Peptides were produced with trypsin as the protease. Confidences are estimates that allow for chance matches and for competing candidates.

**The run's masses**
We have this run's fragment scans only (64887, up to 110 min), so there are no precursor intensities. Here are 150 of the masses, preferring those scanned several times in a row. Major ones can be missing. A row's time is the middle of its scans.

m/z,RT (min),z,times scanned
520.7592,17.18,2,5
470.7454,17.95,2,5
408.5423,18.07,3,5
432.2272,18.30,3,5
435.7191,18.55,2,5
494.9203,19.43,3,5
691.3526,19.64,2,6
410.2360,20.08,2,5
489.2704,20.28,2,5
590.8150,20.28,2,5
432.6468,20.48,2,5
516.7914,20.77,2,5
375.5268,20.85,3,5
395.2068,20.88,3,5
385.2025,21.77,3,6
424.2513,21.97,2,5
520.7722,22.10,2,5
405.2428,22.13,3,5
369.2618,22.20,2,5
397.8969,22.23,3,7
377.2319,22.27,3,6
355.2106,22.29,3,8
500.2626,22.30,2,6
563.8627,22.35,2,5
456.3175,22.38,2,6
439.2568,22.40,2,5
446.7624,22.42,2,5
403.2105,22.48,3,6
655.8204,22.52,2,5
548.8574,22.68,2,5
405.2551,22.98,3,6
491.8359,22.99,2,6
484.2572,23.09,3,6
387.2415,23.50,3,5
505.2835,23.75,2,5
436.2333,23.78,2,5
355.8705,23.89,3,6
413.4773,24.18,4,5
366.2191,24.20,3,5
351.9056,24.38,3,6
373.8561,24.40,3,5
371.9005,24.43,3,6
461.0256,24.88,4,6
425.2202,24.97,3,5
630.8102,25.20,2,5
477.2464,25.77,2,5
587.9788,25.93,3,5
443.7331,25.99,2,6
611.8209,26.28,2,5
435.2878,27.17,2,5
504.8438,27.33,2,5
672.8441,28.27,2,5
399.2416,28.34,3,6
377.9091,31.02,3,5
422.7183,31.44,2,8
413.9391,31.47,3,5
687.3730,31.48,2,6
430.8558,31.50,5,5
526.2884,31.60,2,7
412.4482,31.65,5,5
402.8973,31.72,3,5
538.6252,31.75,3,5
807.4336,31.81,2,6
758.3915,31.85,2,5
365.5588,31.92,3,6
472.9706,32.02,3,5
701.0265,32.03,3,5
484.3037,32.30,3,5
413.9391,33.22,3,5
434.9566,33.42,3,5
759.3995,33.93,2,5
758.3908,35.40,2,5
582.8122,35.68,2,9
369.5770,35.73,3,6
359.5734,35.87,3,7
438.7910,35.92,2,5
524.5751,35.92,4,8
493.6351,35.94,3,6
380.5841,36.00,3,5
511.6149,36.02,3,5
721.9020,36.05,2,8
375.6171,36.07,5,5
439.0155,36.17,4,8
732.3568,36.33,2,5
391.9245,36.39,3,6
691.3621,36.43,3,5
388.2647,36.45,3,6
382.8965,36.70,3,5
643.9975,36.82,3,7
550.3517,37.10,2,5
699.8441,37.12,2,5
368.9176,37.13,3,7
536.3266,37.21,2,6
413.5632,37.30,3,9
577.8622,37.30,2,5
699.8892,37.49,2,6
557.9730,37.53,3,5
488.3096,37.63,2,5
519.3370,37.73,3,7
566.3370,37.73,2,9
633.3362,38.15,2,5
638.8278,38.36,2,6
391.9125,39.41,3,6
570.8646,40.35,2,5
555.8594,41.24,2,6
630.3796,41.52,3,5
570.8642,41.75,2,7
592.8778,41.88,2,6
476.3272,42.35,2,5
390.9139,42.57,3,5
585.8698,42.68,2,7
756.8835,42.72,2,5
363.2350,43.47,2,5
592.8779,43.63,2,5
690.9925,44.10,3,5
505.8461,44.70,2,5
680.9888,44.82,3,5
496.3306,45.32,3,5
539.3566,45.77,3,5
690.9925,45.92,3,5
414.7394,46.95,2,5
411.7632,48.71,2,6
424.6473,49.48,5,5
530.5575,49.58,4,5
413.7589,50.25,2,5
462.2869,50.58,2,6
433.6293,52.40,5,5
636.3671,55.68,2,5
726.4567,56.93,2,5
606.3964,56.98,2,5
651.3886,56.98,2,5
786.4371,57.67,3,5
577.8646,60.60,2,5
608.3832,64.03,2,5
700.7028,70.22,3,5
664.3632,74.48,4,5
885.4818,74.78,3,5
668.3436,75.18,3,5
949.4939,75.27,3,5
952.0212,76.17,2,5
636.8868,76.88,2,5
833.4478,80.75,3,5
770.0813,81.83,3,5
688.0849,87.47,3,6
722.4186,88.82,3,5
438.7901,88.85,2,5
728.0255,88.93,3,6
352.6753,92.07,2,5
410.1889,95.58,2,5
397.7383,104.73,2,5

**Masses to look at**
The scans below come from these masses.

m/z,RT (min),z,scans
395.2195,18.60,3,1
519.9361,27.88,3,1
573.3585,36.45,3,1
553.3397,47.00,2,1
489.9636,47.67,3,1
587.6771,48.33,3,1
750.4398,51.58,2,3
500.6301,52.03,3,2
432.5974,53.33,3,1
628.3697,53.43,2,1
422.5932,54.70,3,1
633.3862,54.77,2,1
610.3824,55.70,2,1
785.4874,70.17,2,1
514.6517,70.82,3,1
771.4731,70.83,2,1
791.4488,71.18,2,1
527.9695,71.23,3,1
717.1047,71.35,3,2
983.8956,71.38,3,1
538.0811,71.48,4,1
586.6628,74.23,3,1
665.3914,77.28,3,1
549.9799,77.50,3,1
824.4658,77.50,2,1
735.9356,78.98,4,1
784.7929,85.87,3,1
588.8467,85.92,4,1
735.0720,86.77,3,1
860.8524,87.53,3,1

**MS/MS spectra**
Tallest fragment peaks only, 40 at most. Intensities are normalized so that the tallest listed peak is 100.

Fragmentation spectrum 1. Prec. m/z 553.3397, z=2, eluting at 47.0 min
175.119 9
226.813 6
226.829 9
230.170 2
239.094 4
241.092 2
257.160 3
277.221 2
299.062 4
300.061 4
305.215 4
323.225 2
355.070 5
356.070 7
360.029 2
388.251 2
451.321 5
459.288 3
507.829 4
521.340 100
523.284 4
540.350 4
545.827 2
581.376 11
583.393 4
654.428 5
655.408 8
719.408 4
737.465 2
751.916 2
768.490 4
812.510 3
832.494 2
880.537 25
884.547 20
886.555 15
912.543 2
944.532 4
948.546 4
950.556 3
Assigned peaks: 175.119 (y1 +R); 583.393 (y5); 654.428 (y6 +A); 523.284 (b2 +[+304.2071]-M[+15.9949]A); 719.408 (b4 +PV); 832.494 (b5 +I); 257.160 (y2-NH3); 459.288 (b2-CH4SO); 655.408 (b4-CH4SO); 768.490 (b5-CH4SO); 521.340 (parent-CH4SO^2); 305.215 (intact tag)
Peptide matches:
1. [+304.2071]-M[+15.9949]APVIVR (very likely, 90%)

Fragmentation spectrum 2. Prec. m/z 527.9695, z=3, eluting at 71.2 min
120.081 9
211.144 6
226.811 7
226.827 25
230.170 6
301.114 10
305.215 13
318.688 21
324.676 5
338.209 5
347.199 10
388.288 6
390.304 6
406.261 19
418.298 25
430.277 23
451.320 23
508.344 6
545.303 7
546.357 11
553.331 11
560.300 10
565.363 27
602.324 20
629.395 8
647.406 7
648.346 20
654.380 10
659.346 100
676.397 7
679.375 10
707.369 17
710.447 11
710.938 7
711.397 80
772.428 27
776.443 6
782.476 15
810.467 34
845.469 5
Assigned peaks: 430.277 (y4); 545.303 (y5 +D); 602.324 (y6 +G); 659.346 (y7 +G); 772.428 (y8 +L); 406.261 (b1 +[+304.2071]-T); 553.331 (b2 +F); 654.380 (b3 +T); 711.397 (b4 +G); 810.467 (b5 +V); 782.476 (a5); 301.114 (internal-GGDA); 120.081 (F immonium); 305.215 (intact tag)
Peptide matches:
1. [+304.2071]-TFTGVLGGDAIAR (near certain, 99%)

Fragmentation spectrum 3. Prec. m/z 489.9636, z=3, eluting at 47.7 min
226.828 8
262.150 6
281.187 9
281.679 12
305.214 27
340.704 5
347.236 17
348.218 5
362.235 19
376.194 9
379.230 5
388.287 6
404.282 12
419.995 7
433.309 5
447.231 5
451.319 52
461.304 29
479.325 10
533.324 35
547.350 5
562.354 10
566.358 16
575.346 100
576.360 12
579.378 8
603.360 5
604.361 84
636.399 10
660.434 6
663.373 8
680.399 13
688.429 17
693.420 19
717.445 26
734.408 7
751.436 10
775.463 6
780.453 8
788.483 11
Assigned peaks: 451.319 (y1 +K[+304.2071]); 579.378 (y2 +Q); 636.399 (y3 +G); 693.420 (y4 +G); 780.453 (y5 +S); 362.235 (b1 +[+304.2071]-G); 461.304 (b2 +V); 575.346 (b3 +N); 688.429 (b4 +L); 775.463 (b5 +S); 562.354 (y2-NH3); 281.679 (y2-NH3^2); 433.309 (a2); 547.350 (a3); 660.434 (a4); 305.214 (intact tag)
Peptide matches:
1. [+304.2071]-GVNLSGGQK[+304.2071] (near certain, 99%)

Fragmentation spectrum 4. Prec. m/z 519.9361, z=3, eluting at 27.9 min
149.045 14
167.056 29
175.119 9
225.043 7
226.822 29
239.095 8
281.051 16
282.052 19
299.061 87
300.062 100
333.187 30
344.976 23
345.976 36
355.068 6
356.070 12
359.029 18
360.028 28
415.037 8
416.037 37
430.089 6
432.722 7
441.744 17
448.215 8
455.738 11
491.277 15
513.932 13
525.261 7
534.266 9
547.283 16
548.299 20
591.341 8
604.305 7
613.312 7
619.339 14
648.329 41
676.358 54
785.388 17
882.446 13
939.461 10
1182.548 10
Assigned peaks: 175.119 (y1 +R); 333.187 (y3 +AS); 448.215 (y4 +D); 547.283 (y5 +V); 648.329 (y6 +T); 785.388 (y7 +H); 882.446 (y8 +P); 939.461 (y9 +G); 534.266 (y11^2 +GA); 1182.548 (y12 +D); 491.277 (b2 +[+304.2071]-AD); 548.299 (b3 +G); 619.339 (b4 +A); 676.358 (b5 +G); 455.738 (b7^2 +PH); 613.312 (b10^2 +TVD); 432.722 (y8-H2O^2); 525.261 (y11-H2O^2); 604.305 (b10-H2O^2); 591.341 (a4); 513.932 (parent-H2O^3)
Peptide matches:
1. [+304.2071]-ADGAGPHTVDASR (near certain, 99%)

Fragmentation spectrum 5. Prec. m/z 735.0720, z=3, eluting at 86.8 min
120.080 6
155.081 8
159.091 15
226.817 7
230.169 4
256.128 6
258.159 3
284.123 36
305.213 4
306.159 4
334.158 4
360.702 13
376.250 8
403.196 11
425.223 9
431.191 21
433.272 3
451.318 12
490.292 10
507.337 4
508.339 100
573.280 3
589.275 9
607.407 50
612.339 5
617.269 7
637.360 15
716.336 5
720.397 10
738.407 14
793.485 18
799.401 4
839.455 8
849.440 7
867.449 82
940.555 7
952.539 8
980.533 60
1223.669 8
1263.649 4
Assigned peaks: 451.318 (y1 +K[+304.2071]); 508.339 (y2 +G); 607.407 (y3 +V); 793.485 (y4 +W); 940.555 (y5 +F); 1223.669 (y8 +PGE); 612.339 (y8^2); 376.250 (b1 +[+304.2071]-A); 433.272 (b2 +G); 490.292 (b3 +G); 637.360 (b4 +F); 738.407 (b5 +T); 867.449 (b6 +E); 980.533 (b7 +I); 1263.649 (b10 +PGE); 720.397 (b5-H2O); 849.440 (b6-H2O); 839.455 (a6); 952.539 (a7); 155.081 (internal-PG); 284.123 (internal-PGE); 431.191 (internal-PGEF); 617.269 (internal-PGEFW); 716.336 (internal-PGEFWV); 120.080 (F immonium); 159.091 (W immonium); 305.213 (intact tag)
Peptide matches:
1. [+304.2071]-AGGFTEIPGEFWVGK[+304.2071] (near certain, 99%)

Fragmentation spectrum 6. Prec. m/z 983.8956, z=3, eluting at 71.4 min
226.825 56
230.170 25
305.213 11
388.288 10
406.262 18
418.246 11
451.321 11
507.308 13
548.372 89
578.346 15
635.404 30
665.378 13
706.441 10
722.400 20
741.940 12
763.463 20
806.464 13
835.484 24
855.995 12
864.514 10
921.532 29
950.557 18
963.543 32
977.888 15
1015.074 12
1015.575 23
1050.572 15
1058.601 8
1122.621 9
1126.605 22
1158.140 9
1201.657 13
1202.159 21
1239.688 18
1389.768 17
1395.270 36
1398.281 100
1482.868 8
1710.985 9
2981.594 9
Assigned peaks: 451.321 (y1 +K[+304.2071]); 548.372 (y2 +P); 635.404 (y3 +S); 706.441 (y4 +A); 763.463 (y5 +G); 864.514 (y6 +T); 921.532 (y7 +G); 1050.572 (y8 +E); 1482.868 (y9 +K[+304.2071]); 741.940 (y9^2); 806.464 (y10^2 +E); 1710.985 (y11 +V); 855.995 (y11^2); 406.262 (b1 +[+304.2071]-T); 507.308 (b2 +T); 578.346 (b3 +A); 665.378 (b4 +S); 722.400 (b5 +G); 835.484 (b6 +L); 963.543 (b7 +Q); 1126.605 (b8 +Y); 1239.688 (b9 +I); 950.557 (b12^2 +VEK[+304.2071]); 1015.074 (b13^2 +E); 1122.621 (b16^2 +GTG); 1158.140 (b17^2 +A); 1201.657 (b18^2 +S); 977.888 (parent-H2O^3); 305.213 (intact tag); 1015.575 (b13^2 iso1); 1202.159 (b18^2 iso1)
Peptide matches:
1. [+304.2071]-TTASGLQYIVEK[+304.2071]EGTGASPK[+304.2071] (near certain, 99%)

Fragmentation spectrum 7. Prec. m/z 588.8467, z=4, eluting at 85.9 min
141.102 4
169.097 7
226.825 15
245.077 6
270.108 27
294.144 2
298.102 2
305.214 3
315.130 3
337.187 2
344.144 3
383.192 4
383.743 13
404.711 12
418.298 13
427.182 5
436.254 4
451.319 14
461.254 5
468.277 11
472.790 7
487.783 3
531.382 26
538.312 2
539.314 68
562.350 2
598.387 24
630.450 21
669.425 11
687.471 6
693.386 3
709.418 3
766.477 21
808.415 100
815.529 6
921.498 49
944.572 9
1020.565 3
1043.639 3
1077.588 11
Assigned peaks: 451.319 (y1 +K[+304.2071]); 598.387 (y2 +F); 669.425 (y3 +A); 766.477 (y4 +P); 383.743 (y4^2); 418.298 (b1 +[+304.2071]-I); 531.382 (b2 +L); 630.450 (b3 +V); 687.471 (b4 +G); 815.529 (b5 +Q); 944.572 (b6 +E); 1043.639 (b7 +V); 315.130 (internal-GQE); 344.144 (internal-EVD); 305.214 (intact tag)
Peptide matches:
1. [+304.2071]-ILVGQEVDEVTVPAFK[+304.2071] (near certain, 99%)

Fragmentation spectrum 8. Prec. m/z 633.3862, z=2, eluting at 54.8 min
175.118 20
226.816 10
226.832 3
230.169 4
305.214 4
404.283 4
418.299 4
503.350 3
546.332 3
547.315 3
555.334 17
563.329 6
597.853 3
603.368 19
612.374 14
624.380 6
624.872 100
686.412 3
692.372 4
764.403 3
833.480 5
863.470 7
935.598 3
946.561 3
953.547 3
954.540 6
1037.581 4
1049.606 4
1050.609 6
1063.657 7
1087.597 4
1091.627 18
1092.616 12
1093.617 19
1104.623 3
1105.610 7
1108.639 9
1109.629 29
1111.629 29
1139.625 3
Assigned peaks: 175.118 (y1 +R); 563.329 (y4 +FIQ); 692.372 (y5 +E); 418.299 (b1 +[+304.2071]-L); 546.332 (b6^2); 686.412 (b3-NH3); 833.480 (b4-NH3); 946.561 (b5-NH3); 624.380 (parent-H2O^2); 624.872 (parent-NH3^2); 305.214 (intact tag)
Peptide matches:
1. [+304.2071]-LREFIQR (near certain, 99%)

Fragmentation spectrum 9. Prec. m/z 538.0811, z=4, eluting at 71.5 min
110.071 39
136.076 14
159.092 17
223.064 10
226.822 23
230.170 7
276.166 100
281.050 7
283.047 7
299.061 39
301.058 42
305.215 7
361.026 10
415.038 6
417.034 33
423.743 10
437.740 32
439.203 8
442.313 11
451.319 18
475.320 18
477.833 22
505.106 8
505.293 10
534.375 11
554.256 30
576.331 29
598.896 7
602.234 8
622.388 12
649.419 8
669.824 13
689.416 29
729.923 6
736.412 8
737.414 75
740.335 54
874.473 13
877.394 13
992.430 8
Assigned peaks: 451.319 (y1 +K[+304.2071]); 442.313 (y2^2 +K[+304.2071]); 477.833 (y3^2 +A); 534.375 (y4^2 +I); 598.896 (y5^2 +E); 649.419 (y6^2 +T); 505.293 (b2 +[+304.2071]-AE); 576.331 (b3 +A); 689.416 (b4 +L); 136.076 (Y immonium); 305.215 (intact tag)
Peptide matches:
1. [+304.2071]-AEALYTEIAK[+304.2071]K[+304.2071] (near certain, 99%)
Probable co-eluting peptide: [+304.2071]-GLFDHWYDTR, charge 3, m/z 538.61; its peaks: 276.166 (y2); 475.320 (b2); 554.256 (y4); 622.388 (b3); 737.414 (b4); 740.335 (y5); 874.473 (b5); 877.394 (y6)

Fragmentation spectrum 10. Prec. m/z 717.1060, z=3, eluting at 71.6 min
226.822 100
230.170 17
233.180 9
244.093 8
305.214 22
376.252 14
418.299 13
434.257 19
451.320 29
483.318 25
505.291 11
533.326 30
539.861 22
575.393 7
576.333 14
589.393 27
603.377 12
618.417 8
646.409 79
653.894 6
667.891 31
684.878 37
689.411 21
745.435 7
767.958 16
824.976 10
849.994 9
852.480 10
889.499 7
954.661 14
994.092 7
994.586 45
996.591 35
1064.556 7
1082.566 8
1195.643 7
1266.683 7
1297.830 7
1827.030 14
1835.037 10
Same neutral mass as scan 9, in a different charge state and at about the same time. Recurring here: scan 9's b2, b3, b4 and y1.
Assigned peaks: 451.320 (y1 +K[+304.2071]); 954.661 (y3 +AK[+304.2071]); 1297.830 (y6 +TEI); 376.252 (b1 +[+304.2071]-A); 505.291 (b2 +E); 576.333 (b3 +A); 689.411 (b4 +L); 852.480 (b5 +Y); 1082.566 (b7 +TE); 1195.643 (b8 +I); 1266.683 (b9 +A); 849.994 (b10^2 +K[+304.2071]); 1064.556 (b7-H2O); 305.214 (intact tag)
Peptide matches:
1. [+304.2071]-AEALYTEIAK[+304.2071]K[+304.2071] (near certain, 99%)

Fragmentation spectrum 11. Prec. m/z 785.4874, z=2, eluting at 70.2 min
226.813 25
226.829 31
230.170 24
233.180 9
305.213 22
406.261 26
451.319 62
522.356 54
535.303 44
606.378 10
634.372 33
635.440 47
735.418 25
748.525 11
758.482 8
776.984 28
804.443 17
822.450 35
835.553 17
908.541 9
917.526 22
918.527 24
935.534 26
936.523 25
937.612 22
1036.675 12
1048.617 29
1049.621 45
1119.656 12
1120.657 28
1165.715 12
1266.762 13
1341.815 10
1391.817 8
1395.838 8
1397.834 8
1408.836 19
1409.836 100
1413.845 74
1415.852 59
Assigned peaks: 451.319 (y1 +K[+304.2071]); 522.356 (y2 +A); 635.440 (y3 +L); 748.525 (y4 +I); 835.553 (y5 +S); 406.261 (b1 +[+304.2071]-T); 535.303 (b2 +E); 634.372 (b3 +V); 735.418 (b4 +T); 822.450 (b5 +S); 935.534 (b6 +I); 1048.617 (b7 +L); 1119.656 (b8 +A); 804.443 (b5-H2O); 917.526 (b6-H2O); 606.378 (a3); 305.213 (intact tag); 918.527 (b6-H2O iso1)
Peptide matches:
1. [+304.2071]-TEVTSILAK[+304.2071] (near certain, 99%)

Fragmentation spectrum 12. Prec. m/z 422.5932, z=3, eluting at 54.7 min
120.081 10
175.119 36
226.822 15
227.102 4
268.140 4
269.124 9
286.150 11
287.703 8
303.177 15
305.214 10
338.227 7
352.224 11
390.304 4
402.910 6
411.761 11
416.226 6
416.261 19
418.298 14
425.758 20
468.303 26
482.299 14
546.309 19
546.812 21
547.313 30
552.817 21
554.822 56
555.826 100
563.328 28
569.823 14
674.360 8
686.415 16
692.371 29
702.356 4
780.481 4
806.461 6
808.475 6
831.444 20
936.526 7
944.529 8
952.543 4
The same neutral mass as scan 8, in a different charge state and at about the same time. The peaks in common include scan 8's b1, y1, y4 and y5.
Assigned peaks: 175.119 (y1 +R); 303.177 (y2 +Q); 416.261 (y3 +I); 563.328 (y4 +F); 692.371 (y5 +E); 418.298 (b1 +[+304.2071]-L); 287.703 (b2^2 +R); 352.224 (b3^2 +E); 425.758 (b4^2 +F); 482.299 (b5^2 +I); 286.150 (y2-NH3); 674.360 (y5-H2O); 831.444 (y6-NH3); 416.226 (y6-NH3^2); 686.415 (b3-NH3); 390.304 (a1); 120.081 (F immonium); 305.214 (intact tag)
Peptide matches:
1. [+304.2071]-LREFIQR (near certain, 99%)

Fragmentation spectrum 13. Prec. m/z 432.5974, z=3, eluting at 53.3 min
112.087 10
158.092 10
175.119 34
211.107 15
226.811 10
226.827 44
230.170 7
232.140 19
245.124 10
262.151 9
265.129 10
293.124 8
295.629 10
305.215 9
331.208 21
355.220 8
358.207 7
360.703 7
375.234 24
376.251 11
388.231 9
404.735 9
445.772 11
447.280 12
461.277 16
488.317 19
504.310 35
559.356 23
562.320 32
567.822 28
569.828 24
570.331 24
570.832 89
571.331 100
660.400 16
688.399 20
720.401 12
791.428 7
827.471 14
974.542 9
Assigned peaks: 175.119 (y1 +R); 262.151 (y2 +S); 375.234 (y3 +L); 488.317 (y4 +I); 559.356 (y5 +A); 688.399 (y6 +E); 404.735 (b4^2); 461.277 (b5^2 +I); 158.092 (y1-NH3); 245.124 (y2-NH3); 358.207 (y3-NH3); 827.471 (y7-NH3); 720.401 (b3-NH3); 360.703 (b3-NH3^2); 112.087 (R-NH3 immonium); 305.215 (intact tag)
Peptide matches:
1. [+304.2071]-FREAILSR (near certain, 99%)

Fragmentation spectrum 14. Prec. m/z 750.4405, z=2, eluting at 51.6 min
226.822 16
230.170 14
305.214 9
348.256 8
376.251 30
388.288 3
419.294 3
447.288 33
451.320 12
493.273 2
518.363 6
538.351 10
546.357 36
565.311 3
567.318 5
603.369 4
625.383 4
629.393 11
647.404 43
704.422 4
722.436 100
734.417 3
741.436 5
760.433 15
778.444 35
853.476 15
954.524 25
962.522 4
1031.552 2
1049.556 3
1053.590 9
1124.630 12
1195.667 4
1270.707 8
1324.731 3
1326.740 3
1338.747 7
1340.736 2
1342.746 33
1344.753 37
Assigned peaks: 451.320 (y1 +K[+304.2071]); 538.351 (y2 +S); 625.383 (y3 +S); 722.436 (y4 +P); 853.476 (y5 +M); 954.524 (y6 +T); 1053.590 (y7 +V); 1124.630 (y8 +A); 376.251 (b1 +[+304.2071]-A); 447.288 (b2 +A); 546.357 (b3 +V); 647.404 (b4 +T); 778.444 (b5 +M); 962.522 (b7 +PS); 1049.556 (b8 +S); 704.422 (y4-H2O); 629.393 (b4-H2O); 760.433 (b5-H2O); 1031.552 (b8-H2O); 348.256 (a1); 419.294 (a2); 518.363 (a3); 741.436 (parent-H2O^2); 305.214 (intact tag)
Peptide matches:
1. [+304.2071]-AAVTMPSSK[+304.2071] (near certain, 99%)

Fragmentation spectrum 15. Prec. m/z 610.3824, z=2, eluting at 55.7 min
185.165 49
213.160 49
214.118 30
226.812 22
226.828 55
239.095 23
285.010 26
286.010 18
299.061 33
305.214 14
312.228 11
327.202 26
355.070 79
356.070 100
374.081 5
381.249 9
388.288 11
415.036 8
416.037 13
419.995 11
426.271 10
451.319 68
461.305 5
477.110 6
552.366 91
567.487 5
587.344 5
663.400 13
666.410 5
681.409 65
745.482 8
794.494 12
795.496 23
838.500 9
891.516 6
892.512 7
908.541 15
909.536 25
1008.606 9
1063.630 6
Assigned peaks: 451.319 (y1 +K[+304.2071]); 552.366 (y2 +T); 681.409 (y3 +E); 794.494 (y4 +L); 908.541 (y5 +N); 213.160 (b2 +VI); 312.228 (b3 +V); 426.271 (b4 +N); 663.400 (y3-H2O); 891.516 (y5-NH3); 185.165 (a2); 327.202 (internal-IVN); 305.214 (intact tag)
Peptide matches:
1. VIVNLETK[+304.2071] (near certain, 99%)

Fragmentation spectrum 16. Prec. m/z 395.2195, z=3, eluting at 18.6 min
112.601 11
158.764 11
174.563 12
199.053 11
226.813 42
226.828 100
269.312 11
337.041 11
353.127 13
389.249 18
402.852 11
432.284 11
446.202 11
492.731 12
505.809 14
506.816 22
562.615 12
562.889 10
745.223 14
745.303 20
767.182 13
Assigned peaks: none
Peptide matches: no reliable match

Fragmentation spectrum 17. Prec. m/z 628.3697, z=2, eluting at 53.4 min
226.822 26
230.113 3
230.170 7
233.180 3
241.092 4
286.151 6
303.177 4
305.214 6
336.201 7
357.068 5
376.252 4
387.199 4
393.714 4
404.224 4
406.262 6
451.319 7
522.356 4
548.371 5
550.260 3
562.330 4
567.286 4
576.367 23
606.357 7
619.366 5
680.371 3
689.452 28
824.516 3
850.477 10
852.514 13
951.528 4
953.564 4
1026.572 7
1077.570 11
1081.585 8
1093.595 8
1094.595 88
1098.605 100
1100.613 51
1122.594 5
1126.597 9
Assigned peaks: 303.177 (y2 +QR); 404.224 (y3 +T); 567.286 (y4 +Y); 680.371 (y5 +L); 850.477 (y7 +GL); 406.262 (b1 +[+304.2071]-T); 576.367 (b3 +GL); 689.452 (b4 +L); 852.514 (b5 +Y); 953.564 (b6 +T); 286.151 (y2-NH3); 387.199 (y3-NH3); 550.260 (y4-NH3); 548.371 (a3); 824.516 (a5); 619.366 (parent-H2O^2); 305.214 (intact tag)
Peptide matches:
1. [+304.2071]-TGLLYTQR (likely, 80%)

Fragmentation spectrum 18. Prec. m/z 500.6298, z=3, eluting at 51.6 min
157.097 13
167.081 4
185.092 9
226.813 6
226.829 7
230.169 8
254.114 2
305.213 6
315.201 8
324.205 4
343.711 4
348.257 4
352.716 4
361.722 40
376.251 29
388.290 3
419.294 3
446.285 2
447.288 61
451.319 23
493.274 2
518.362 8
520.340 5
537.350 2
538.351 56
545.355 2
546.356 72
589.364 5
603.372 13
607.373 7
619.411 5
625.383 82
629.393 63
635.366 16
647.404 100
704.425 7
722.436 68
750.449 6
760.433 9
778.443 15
Same neutral mass as scan 14, at another charge and at about the same time. The peaks in common include scan 14's b2, b3, b4, b5, y1, y2, y3 and y4.
Assigned peaks: 451.319 (y1 +K[+304.2071]); 538.351 (y2 +S); 625.383 (y3 +S); 722.436 (y4 +P); 361.722 (y4^2); 376.251 (b1 +[+304.2071]-A); 447.288 (b2 +A); 546.356 (b3 +V); 647.404 (b4 +T); 778.443 (b5 +M); 520.340 (y2-H2O); 607.373 (y3-H2O); 704.425 (y4-H2O); 352.716 (y4-H2O^2); 629.393 (b4-H2O); 760.433 (b5-H2O); 348.257 (a1); 419.294 (a2); 518.362 (a3); 619.411 (a4); 750.449 (a5); 157.097 (internal-PS-CO); 167.081 (internal-PS-H2O); 185.092 (internal-PS); 305.213 (intact tag)
Peptide matches:
1. [+304.2071]-AAVTMPSSK[+304.2071] (near certain, 99%)

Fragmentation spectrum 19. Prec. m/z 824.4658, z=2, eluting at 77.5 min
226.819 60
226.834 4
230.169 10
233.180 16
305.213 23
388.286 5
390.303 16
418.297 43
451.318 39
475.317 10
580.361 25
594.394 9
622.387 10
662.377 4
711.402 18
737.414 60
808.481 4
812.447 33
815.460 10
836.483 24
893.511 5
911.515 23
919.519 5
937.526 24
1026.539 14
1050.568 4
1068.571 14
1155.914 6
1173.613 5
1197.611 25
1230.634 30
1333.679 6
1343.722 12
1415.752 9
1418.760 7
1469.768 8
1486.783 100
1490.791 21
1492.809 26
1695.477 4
Assigned peaks: 451.318 (y1 +K[+304.2071]); 580.361 (y2 +E); 711.402 (y3 +M); 812.447 (y4 +T); 911.515 (y5 +V); 1026.539 (y6 +D); 1173.613 (y7 +F); 1230.634 (y8 +G); 418.297 (b1 +[+304.2071]-L); 475.317 (b2 +G); 622.387 (b3 +F); 737.414 (b4 +D); 836.483 (b5 +V); 937.526 (b6 +T); 1068.571 (b7 +M); 1197.611 (b8 +E); 893.511 (y5-H2O); 919.519 (b6-H2O); 1050.568 (b7-H2O); 390.303 (a1); 594.394 (a3); 808.481 (a5); 815.460 (parent-H2O^2); 305.213 (intact tag)
Peptide matches:
1. [+304.2071]-LGFDVTMEK[+304.2071] (near certain, 99%)

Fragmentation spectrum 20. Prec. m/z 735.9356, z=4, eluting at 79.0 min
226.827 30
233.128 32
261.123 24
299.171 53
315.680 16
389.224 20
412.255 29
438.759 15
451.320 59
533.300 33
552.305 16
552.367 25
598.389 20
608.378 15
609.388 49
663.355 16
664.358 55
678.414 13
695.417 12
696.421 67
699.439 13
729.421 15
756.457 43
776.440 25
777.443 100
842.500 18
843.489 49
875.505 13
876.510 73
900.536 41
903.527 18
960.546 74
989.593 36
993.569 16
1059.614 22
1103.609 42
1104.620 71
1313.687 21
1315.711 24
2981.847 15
Assigned peaks: 900.536 (y15^2); 993.569 (y17^2 +GE); 533.300 (b2 +[+304.2071]-NN); 729.421 (b4 +PV); 842.500 (b5 +L); 843.489 (y14-NH3^2)
Peptide matches:
1. [+304.2071]-NNPVLIGEPGVGK[+304.2071]TAIVEGLAQR (toss-up, 60%)
Probable co-eluting peptide: [+304.2071]-SNTGLVIDPYFSGTK[+304.2071], charge 3, m/z 736.41; its peaks: 451.320 (y1); 552.367 (y2); 609.388 (y3); 664.358 (b4); 696.421 (y4); 777.443 (b5); 876.510 (b6); 989.593 (b7); 1103.609 (y7); 1104.620 (b8)

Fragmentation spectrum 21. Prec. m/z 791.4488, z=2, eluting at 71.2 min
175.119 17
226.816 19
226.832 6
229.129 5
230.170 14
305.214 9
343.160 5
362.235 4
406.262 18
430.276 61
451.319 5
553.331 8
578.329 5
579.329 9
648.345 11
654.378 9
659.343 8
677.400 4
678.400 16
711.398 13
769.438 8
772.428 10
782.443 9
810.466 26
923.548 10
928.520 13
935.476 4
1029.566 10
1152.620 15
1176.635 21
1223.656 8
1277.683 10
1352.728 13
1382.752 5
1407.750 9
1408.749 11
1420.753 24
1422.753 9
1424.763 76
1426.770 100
The same neutral mass as scan 2, in a different charge state and at about the same time. Shared peaks include that scan's b1, b2, b3, b4, b5, y4, y7 and y8.
Assigned peaks: 175.119 (y1 +R); 430.276 (y4 +AIA); 659.343 (y7 +GGD); 772.428 (y8 +L); 928.520 (y10 +GV); 1029.566 (y11 +T); 1176.635 (y12 +F); 406.262 (b1 +[+304.2071]-T); 553.331 (b2 +F); 654.378 (b3 +T); 711.398 (b4 +G); 810.466 (b5 +V); 923.548 (b6 +L); 1152.620 (b9 +GGD); 1223.656 (b10 +A); 229.129 (y2-NH3); 782.443 (parent-H2O^2); 343.160 (internal-LGGD); 305.214 (intact tag)
Peptide matches:
1. [+304.2071]-TFTGVLGGDAIAR (near certain, 99%)

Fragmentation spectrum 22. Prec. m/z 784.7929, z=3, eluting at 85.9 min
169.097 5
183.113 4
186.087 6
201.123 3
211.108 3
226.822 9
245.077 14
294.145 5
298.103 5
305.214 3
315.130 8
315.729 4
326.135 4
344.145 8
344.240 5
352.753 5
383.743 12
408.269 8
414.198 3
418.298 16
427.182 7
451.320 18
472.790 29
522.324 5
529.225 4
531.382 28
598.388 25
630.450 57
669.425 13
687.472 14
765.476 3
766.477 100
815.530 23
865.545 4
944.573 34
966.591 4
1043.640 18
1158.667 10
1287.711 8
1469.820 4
Same neutral mass as scan 7, at another charge and at about the same time. The peaks in common include that scan's b5, b6, b7, y1, y2, y3, y4 and y4^2.
Assigned peaks: 451.320 (y1 +K[+304.2071]); 598.388 (y2 +F); 669.425 (y3 +A); 766.477 (y4 +P); 383.743 (y4^2); 865.545 (y5 +V); 966.591 (y6 +T); 418.298 (b1 +[+304.2071]-I); 531.382 (b2 +L); 630.450 (b3 +V); 687.472 (b4 +G); 815.530 (b5 +Q); 944.573 (b6 +E); 1043.640 (b7 +V); 1158.667 (b8 +D); 1287.711 (b9 +E); 1469.820 (b11-H2O); 169.097 (internal-PA); 183.113 (internal-VT-H2O); 186.087 (internal-GQ); 201.123 (internal-VT); 245.077 (internal-DE); 315.130 (internal-GQE); 326.135 (internal-EVD-H2O); 344.145 (internal-EVD); 414.198 (internal-VGQE); 305.214 (intact tag)
Peptide matches:
1. [+304.2071]-ILVGQEVDEVTVPAFK[+304.2071] (near certain, 99%)

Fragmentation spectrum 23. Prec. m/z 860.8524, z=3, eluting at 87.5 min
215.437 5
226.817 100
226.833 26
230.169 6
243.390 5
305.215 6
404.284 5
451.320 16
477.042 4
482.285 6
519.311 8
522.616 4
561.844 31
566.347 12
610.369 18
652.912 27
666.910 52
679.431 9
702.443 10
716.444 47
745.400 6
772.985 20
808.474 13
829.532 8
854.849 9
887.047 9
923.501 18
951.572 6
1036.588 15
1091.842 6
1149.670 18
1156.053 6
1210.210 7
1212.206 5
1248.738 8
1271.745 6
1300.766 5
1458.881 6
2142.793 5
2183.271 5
Assigned peaks: 451.320 (y1 +K[+304.2071]); 566.347 (y2 +D); 679.431 (y3 +I); 808.474 (y4 +E); 923.501 (y5 +D); 1036.588 (y6 +L); 1149.670 (y7 +L); 1248.738 (y8 +V); 1458.881 (y10 +PL); 404.284 (b1 +[+304.2071]-V); 519.311 (b2 +D); 561.844 (b5^2 +K[+304.2071]GN); 610.369 (b6^2 +P); 666.910 (b7^2 +L); 716.444 (b8^2 +V); 772.985 (b9^2 +L); 829.532 (b10^2 +L); 887.047 (b11^2 +D); 951.572 (b12^2 +E); 854.849 (parent-H2O^3); 305.215 (intact tag)
Peptide matches:
1. [+304.2071]-VDK[+304.2071]GNPLVLLDEIDK[+304.2071] (near certain, 99%)

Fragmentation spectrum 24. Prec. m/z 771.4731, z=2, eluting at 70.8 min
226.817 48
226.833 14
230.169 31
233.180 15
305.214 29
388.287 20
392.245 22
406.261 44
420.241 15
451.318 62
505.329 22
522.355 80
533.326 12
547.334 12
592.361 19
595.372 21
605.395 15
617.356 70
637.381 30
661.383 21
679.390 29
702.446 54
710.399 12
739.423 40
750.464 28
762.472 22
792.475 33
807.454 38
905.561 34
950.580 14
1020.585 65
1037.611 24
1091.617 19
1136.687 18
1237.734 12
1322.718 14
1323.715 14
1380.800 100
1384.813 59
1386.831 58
Assigned peaks: 451.318 (y1 +K[+304.2071]); 522.355 (y2 +A); 637.381 (y3 +D); 750.464 (y4 +L); 950.580 (y6 +SL); 1037.611 (y7 +S); 1136.687 (y8 +V); 406.261 (b1 +[+304.2071]-T); 505.329 (b2 +V); 592.361 (b3 +S); 679.390 (b4 +S); 792.475 (b5 +L); 905.561 (b6 +L); 1020.585 (b7 +D); 1091.617 (b8 +A); 661.383 (b4-H2O); 762.472 (parent-H2O^2); 305.214 (intact tag)
Peptide matches:
1. [+304.2071]-TVSSLLDAK[+304.2071] (near certain, 99%)

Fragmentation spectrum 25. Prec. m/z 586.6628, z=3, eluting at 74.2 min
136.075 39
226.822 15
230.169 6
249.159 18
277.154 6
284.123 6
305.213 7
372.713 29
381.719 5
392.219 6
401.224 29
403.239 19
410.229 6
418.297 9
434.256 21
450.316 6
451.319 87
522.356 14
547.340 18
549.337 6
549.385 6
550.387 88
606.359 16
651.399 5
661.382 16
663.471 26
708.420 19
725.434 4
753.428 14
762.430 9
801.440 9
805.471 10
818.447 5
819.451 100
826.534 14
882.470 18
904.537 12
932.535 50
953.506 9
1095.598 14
Assigned peaks: 451.319 (y1 +K[+304.2071]); 522.356 (y2 +A); 651.399 (y3 +E); 708.420 (y4 +G); 805.471 (y5 +P); 403.239 (y5^2); 418.297 (b1 +[+304.2071]-L); 549.337 (b2 +M); 606.359 (b3 +G); 753.428 (b4 +F); 882.470 (b5 +E); 953.506 (b6 +A); 725.434 (a4); 284.123 (internal-PGE); 305.213 (intact tag)
Peptide matches:
1. [+304.2071]-LMGFEAPGEAK[+304.2071] (near certain, 99%)

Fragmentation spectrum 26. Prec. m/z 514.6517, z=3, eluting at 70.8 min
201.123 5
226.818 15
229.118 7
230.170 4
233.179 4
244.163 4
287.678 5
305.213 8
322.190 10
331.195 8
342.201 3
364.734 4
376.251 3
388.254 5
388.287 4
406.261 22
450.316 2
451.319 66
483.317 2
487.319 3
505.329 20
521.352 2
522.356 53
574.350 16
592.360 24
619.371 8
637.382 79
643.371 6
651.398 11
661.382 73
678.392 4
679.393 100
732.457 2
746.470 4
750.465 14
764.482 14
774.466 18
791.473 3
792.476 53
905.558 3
The same neutral mass as scan 24, at another charge and at about the same time. Shared peaks include scan 24's b3, b4, b5, b6, y1, y2, y3 and y4.
Assigned peaks: 451.319 (y1 +K[+304.2071]); 522.356 (y2 +A); 637.382 (y3 +D); 750.465 (y4 +L); 406.261 (b1 +[+304.2071]-T); 505.329 (b2 +V); 592.360 (b3 +S); 679.393 (b4 +S); 792.476 (b5 +L); 905.558 (b6 +L); 619.371 (y3-H2O); 732.457 (y4-H2O); 487.319 (b2-H2O); 574.350 (b3-H2O); 661.382 (b4-H2O); 774.466 (b5-H2O); 651.398 (a4); 764.482 (a5); 201.123 (internal-SL); 229.118 (internal-LD); 342.201 (internal-LLD); 305.213 (intact tag)
Peptide matches:
1. [+304.2071]-TVSSLLDAK[+304.2071] (near certain, 99%)

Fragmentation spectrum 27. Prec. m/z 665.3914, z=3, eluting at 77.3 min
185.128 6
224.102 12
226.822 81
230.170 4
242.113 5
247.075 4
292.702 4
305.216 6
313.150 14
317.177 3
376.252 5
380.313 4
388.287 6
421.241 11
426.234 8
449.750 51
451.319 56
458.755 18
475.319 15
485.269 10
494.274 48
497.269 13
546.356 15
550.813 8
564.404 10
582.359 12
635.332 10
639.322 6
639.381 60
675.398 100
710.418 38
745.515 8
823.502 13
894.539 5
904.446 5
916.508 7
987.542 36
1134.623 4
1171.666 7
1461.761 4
Assigned peaks: 451.319 (y1 +K[+304.2071]); 582.359 (y2 +M); 639.381 (y3 +G); 710.418 (y4 +A); 823.502 (y5 +L); 894.539 (y6 +A); 376.252 (b1 +[+304.2071]-A); 475.319 (b2 +V); 546.356 (b3 +A); 675.398 (b4 +E); 916.508 (b7 +PSG); 987.542 (b8 +A); 1171.666 (b10 +LA); 185.128 (internal-AL); 224.102 (internal-PSG-H2O); 242.113 (internal-PSG); 313.150 (internal-PSGA); 426.234 (internal-PSGAL); 497.269 (internal-PSGALA); 305.216 (intact tag)
Peptide matches:
1. [+304.2071]-AVAEPSGALALAGMK[+304.2071] (near certain, 99%)

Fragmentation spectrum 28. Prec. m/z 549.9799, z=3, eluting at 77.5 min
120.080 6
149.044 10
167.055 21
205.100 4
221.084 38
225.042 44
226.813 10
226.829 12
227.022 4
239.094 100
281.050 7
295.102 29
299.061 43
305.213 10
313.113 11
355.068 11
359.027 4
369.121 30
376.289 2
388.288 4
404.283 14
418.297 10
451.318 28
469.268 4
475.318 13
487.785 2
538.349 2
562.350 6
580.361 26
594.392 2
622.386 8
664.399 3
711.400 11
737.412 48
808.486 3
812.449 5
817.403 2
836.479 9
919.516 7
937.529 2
The same neutral mass as scan 19, at another charge and at about the same time. Shared peaks include that scan's b3, b4, b5, b6, y1, y2, y3 and y4.
Assigned peaks: 451.318 (y1 +K[+304.2071]); 580.361 (y2 +E); 711.400 (y3 +M); 812.449 (y4 +T); 418.297 (b1 +[+304.2071]-L); 475.318 (b2 +G); 622.386 (b3 +F); 737.412 (b4 +D); 836.479 (b5 +V); 937.529 (b6 +T); 562.350 (y2-H2O); 919.516 (b6-H2O); 594.392 (a3); 808.486 (a5); 120.080 (F immonium); 305.213 (intact tag)
Peptide matches:
1. [+304.2071]-LGFDVTMEK[+304.2071] (near certain, 99%)

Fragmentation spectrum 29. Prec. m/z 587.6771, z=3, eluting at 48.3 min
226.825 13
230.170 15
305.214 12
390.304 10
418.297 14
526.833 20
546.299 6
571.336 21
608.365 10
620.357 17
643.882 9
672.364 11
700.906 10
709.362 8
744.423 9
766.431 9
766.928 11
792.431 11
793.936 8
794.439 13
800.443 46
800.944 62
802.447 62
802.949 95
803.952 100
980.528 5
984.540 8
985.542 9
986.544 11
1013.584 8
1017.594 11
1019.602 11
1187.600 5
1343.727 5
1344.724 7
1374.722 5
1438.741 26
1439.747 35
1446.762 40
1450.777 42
Assigned peaks: 546.299 (y5); 709.362 (y6 +Y); 571.336 (y7^2 +K[+304.2071]); 1343.727 (y9 +SD); 672.364 (y9^2); 418.297 (b1 +[+304.2071]-I); 620.357 (b3 +SD); 526.833 (b4^2 +K[+304.2071]); 608.365 (b5^2 +Y); 643.882 (b6^2 +A); 700.906 (b7^2 +N); 744.423 (b8^2 +S); 390.304 (a1); 305.214 (intact tag); 1344.724 (y9 iso1)
Peptide matches:
1. [+304.2071]-ISDK[+304.2071]YANSVR (near certain, 99%)

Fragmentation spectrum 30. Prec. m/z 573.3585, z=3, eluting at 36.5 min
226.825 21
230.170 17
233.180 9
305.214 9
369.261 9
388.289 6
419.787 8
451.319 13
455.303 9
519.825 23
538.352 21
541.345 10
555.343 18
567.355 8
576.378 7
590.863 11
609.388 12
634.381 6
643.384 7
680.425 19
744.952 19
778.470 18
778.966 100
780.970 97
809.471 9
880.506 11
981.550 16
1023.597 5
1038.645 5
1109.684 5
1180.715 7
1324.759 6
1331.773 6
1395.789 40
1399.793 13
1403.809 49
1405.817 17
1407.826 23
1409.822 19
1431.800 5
Assigned peaks: 451.319 (y1 +K[+304.2071]); 538.352 (y2 +S); 609.388 (y3 +A); 680.425 (y4 +A); 809.471 (y5 +E); 880.506 (y6 +A); 981.550 (y7 +T); 369.261 (b1^2 +[+304.2071]-K[+304.2071]); 419.787 (b2^2 +T); 455.303 (b3^2 +A); 1038.645 (b4 +E); 519.825 (b4^2); 1109.684 (b5 +A); 555.343 (b5^2); 1180.715 (b6 +A); 590.863 (b6^2); 634.381 (b7^2 +S); 567.355 (parent-H2O^3); 305.214 (intact tag)
Peptide matches:
1. [+304.2071]-K[+304.2071]TAEAASK[+304.2071] (near certain, 99%)

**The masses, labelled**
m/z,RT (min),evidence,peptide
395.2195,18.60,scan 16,unknown
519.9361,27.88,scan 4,[+304.2071]-ADGAGPHTVDASR
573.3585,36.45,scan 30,[+304.2071]-K[+304.2071]TAEAASK[+304.2071]
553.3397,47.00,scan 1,[+304.2071]-M[+15.9949]APVIVR
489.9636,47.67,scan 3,[+304.2071]-GVNLSGGQK[+304.2071]
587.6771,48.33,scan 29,[+304.2071]-ISDK[+304.2071]YANSVR
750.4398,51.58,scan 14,[+304.2071]-AAVTMPSSK[+304.2071]
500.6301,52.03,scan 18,[+304.2071]-AAVTMPSSK[+304.2071]
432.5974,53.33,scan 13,[+304.2071]-FREAILSR
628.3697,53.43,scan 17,[+304.2071]-TGLLYTQR (uncertain)
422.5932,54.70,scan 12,[+304.2071]-LREFIQR
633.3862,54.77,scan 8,[+304.2071]-LREFIQR
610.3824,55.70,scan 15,VIVNLETK[+304.2071]
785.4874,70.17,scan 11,[+304.2071]-TEVTSILAK[+304.2071]
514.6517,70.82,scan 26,[+304.2071]-TVSSLLDAK[+304.2071]
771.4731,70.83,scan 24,[+304.2071]-TVSSLLDAK[+304.2071]
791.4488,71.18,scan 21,[+304.2071]-TFTGVLGGDAIAR
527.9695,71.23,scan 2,[+304.2071]-TFTGVLGGDAIAR
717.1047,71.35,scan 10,[+304.2071]-AEALYTEIAK[+304.2071]K[+304.2071]
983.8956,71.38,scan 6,[+304.2071]-TTASGLQYIVEK[+304.2071]EGTGASPK[+304.2071]
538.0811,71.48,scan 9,[+304.2071]-AEALYTEIAK[+304.2071]K[+304.2071]
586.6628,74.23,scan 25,[+304.2071]-LMGFEAPGEAK[+304.2071]
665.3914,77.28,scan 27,[+304.2071]-AVAEPSGALALAGMK[+304.2071]
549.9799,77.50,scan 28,[+304.2071]-LGFDVTMEK[+304.2071]
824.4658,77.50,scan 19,[+304.2071]-LGFDVTMEK[+304.2071]
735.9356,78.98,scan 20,[+304.2071]-NNPVLIGEPGVGK[+304.2071]TAIVEGLAQR (uncertain)
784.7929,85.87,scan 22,[+304.2071]-ILVGQEVDEVTVPAFK[+304.2071]
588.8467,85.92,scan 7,[+304.2071]-ILVGQEVDEVTVPAFK[+304.2071]
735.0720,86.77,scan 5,[+304.2071]-AGGFTEIPGEFWVGK[+304.2071]
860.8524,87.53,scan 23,[+304.2071]-VDK[+304.2071]GNPLVLLDEIDK[+304.2071]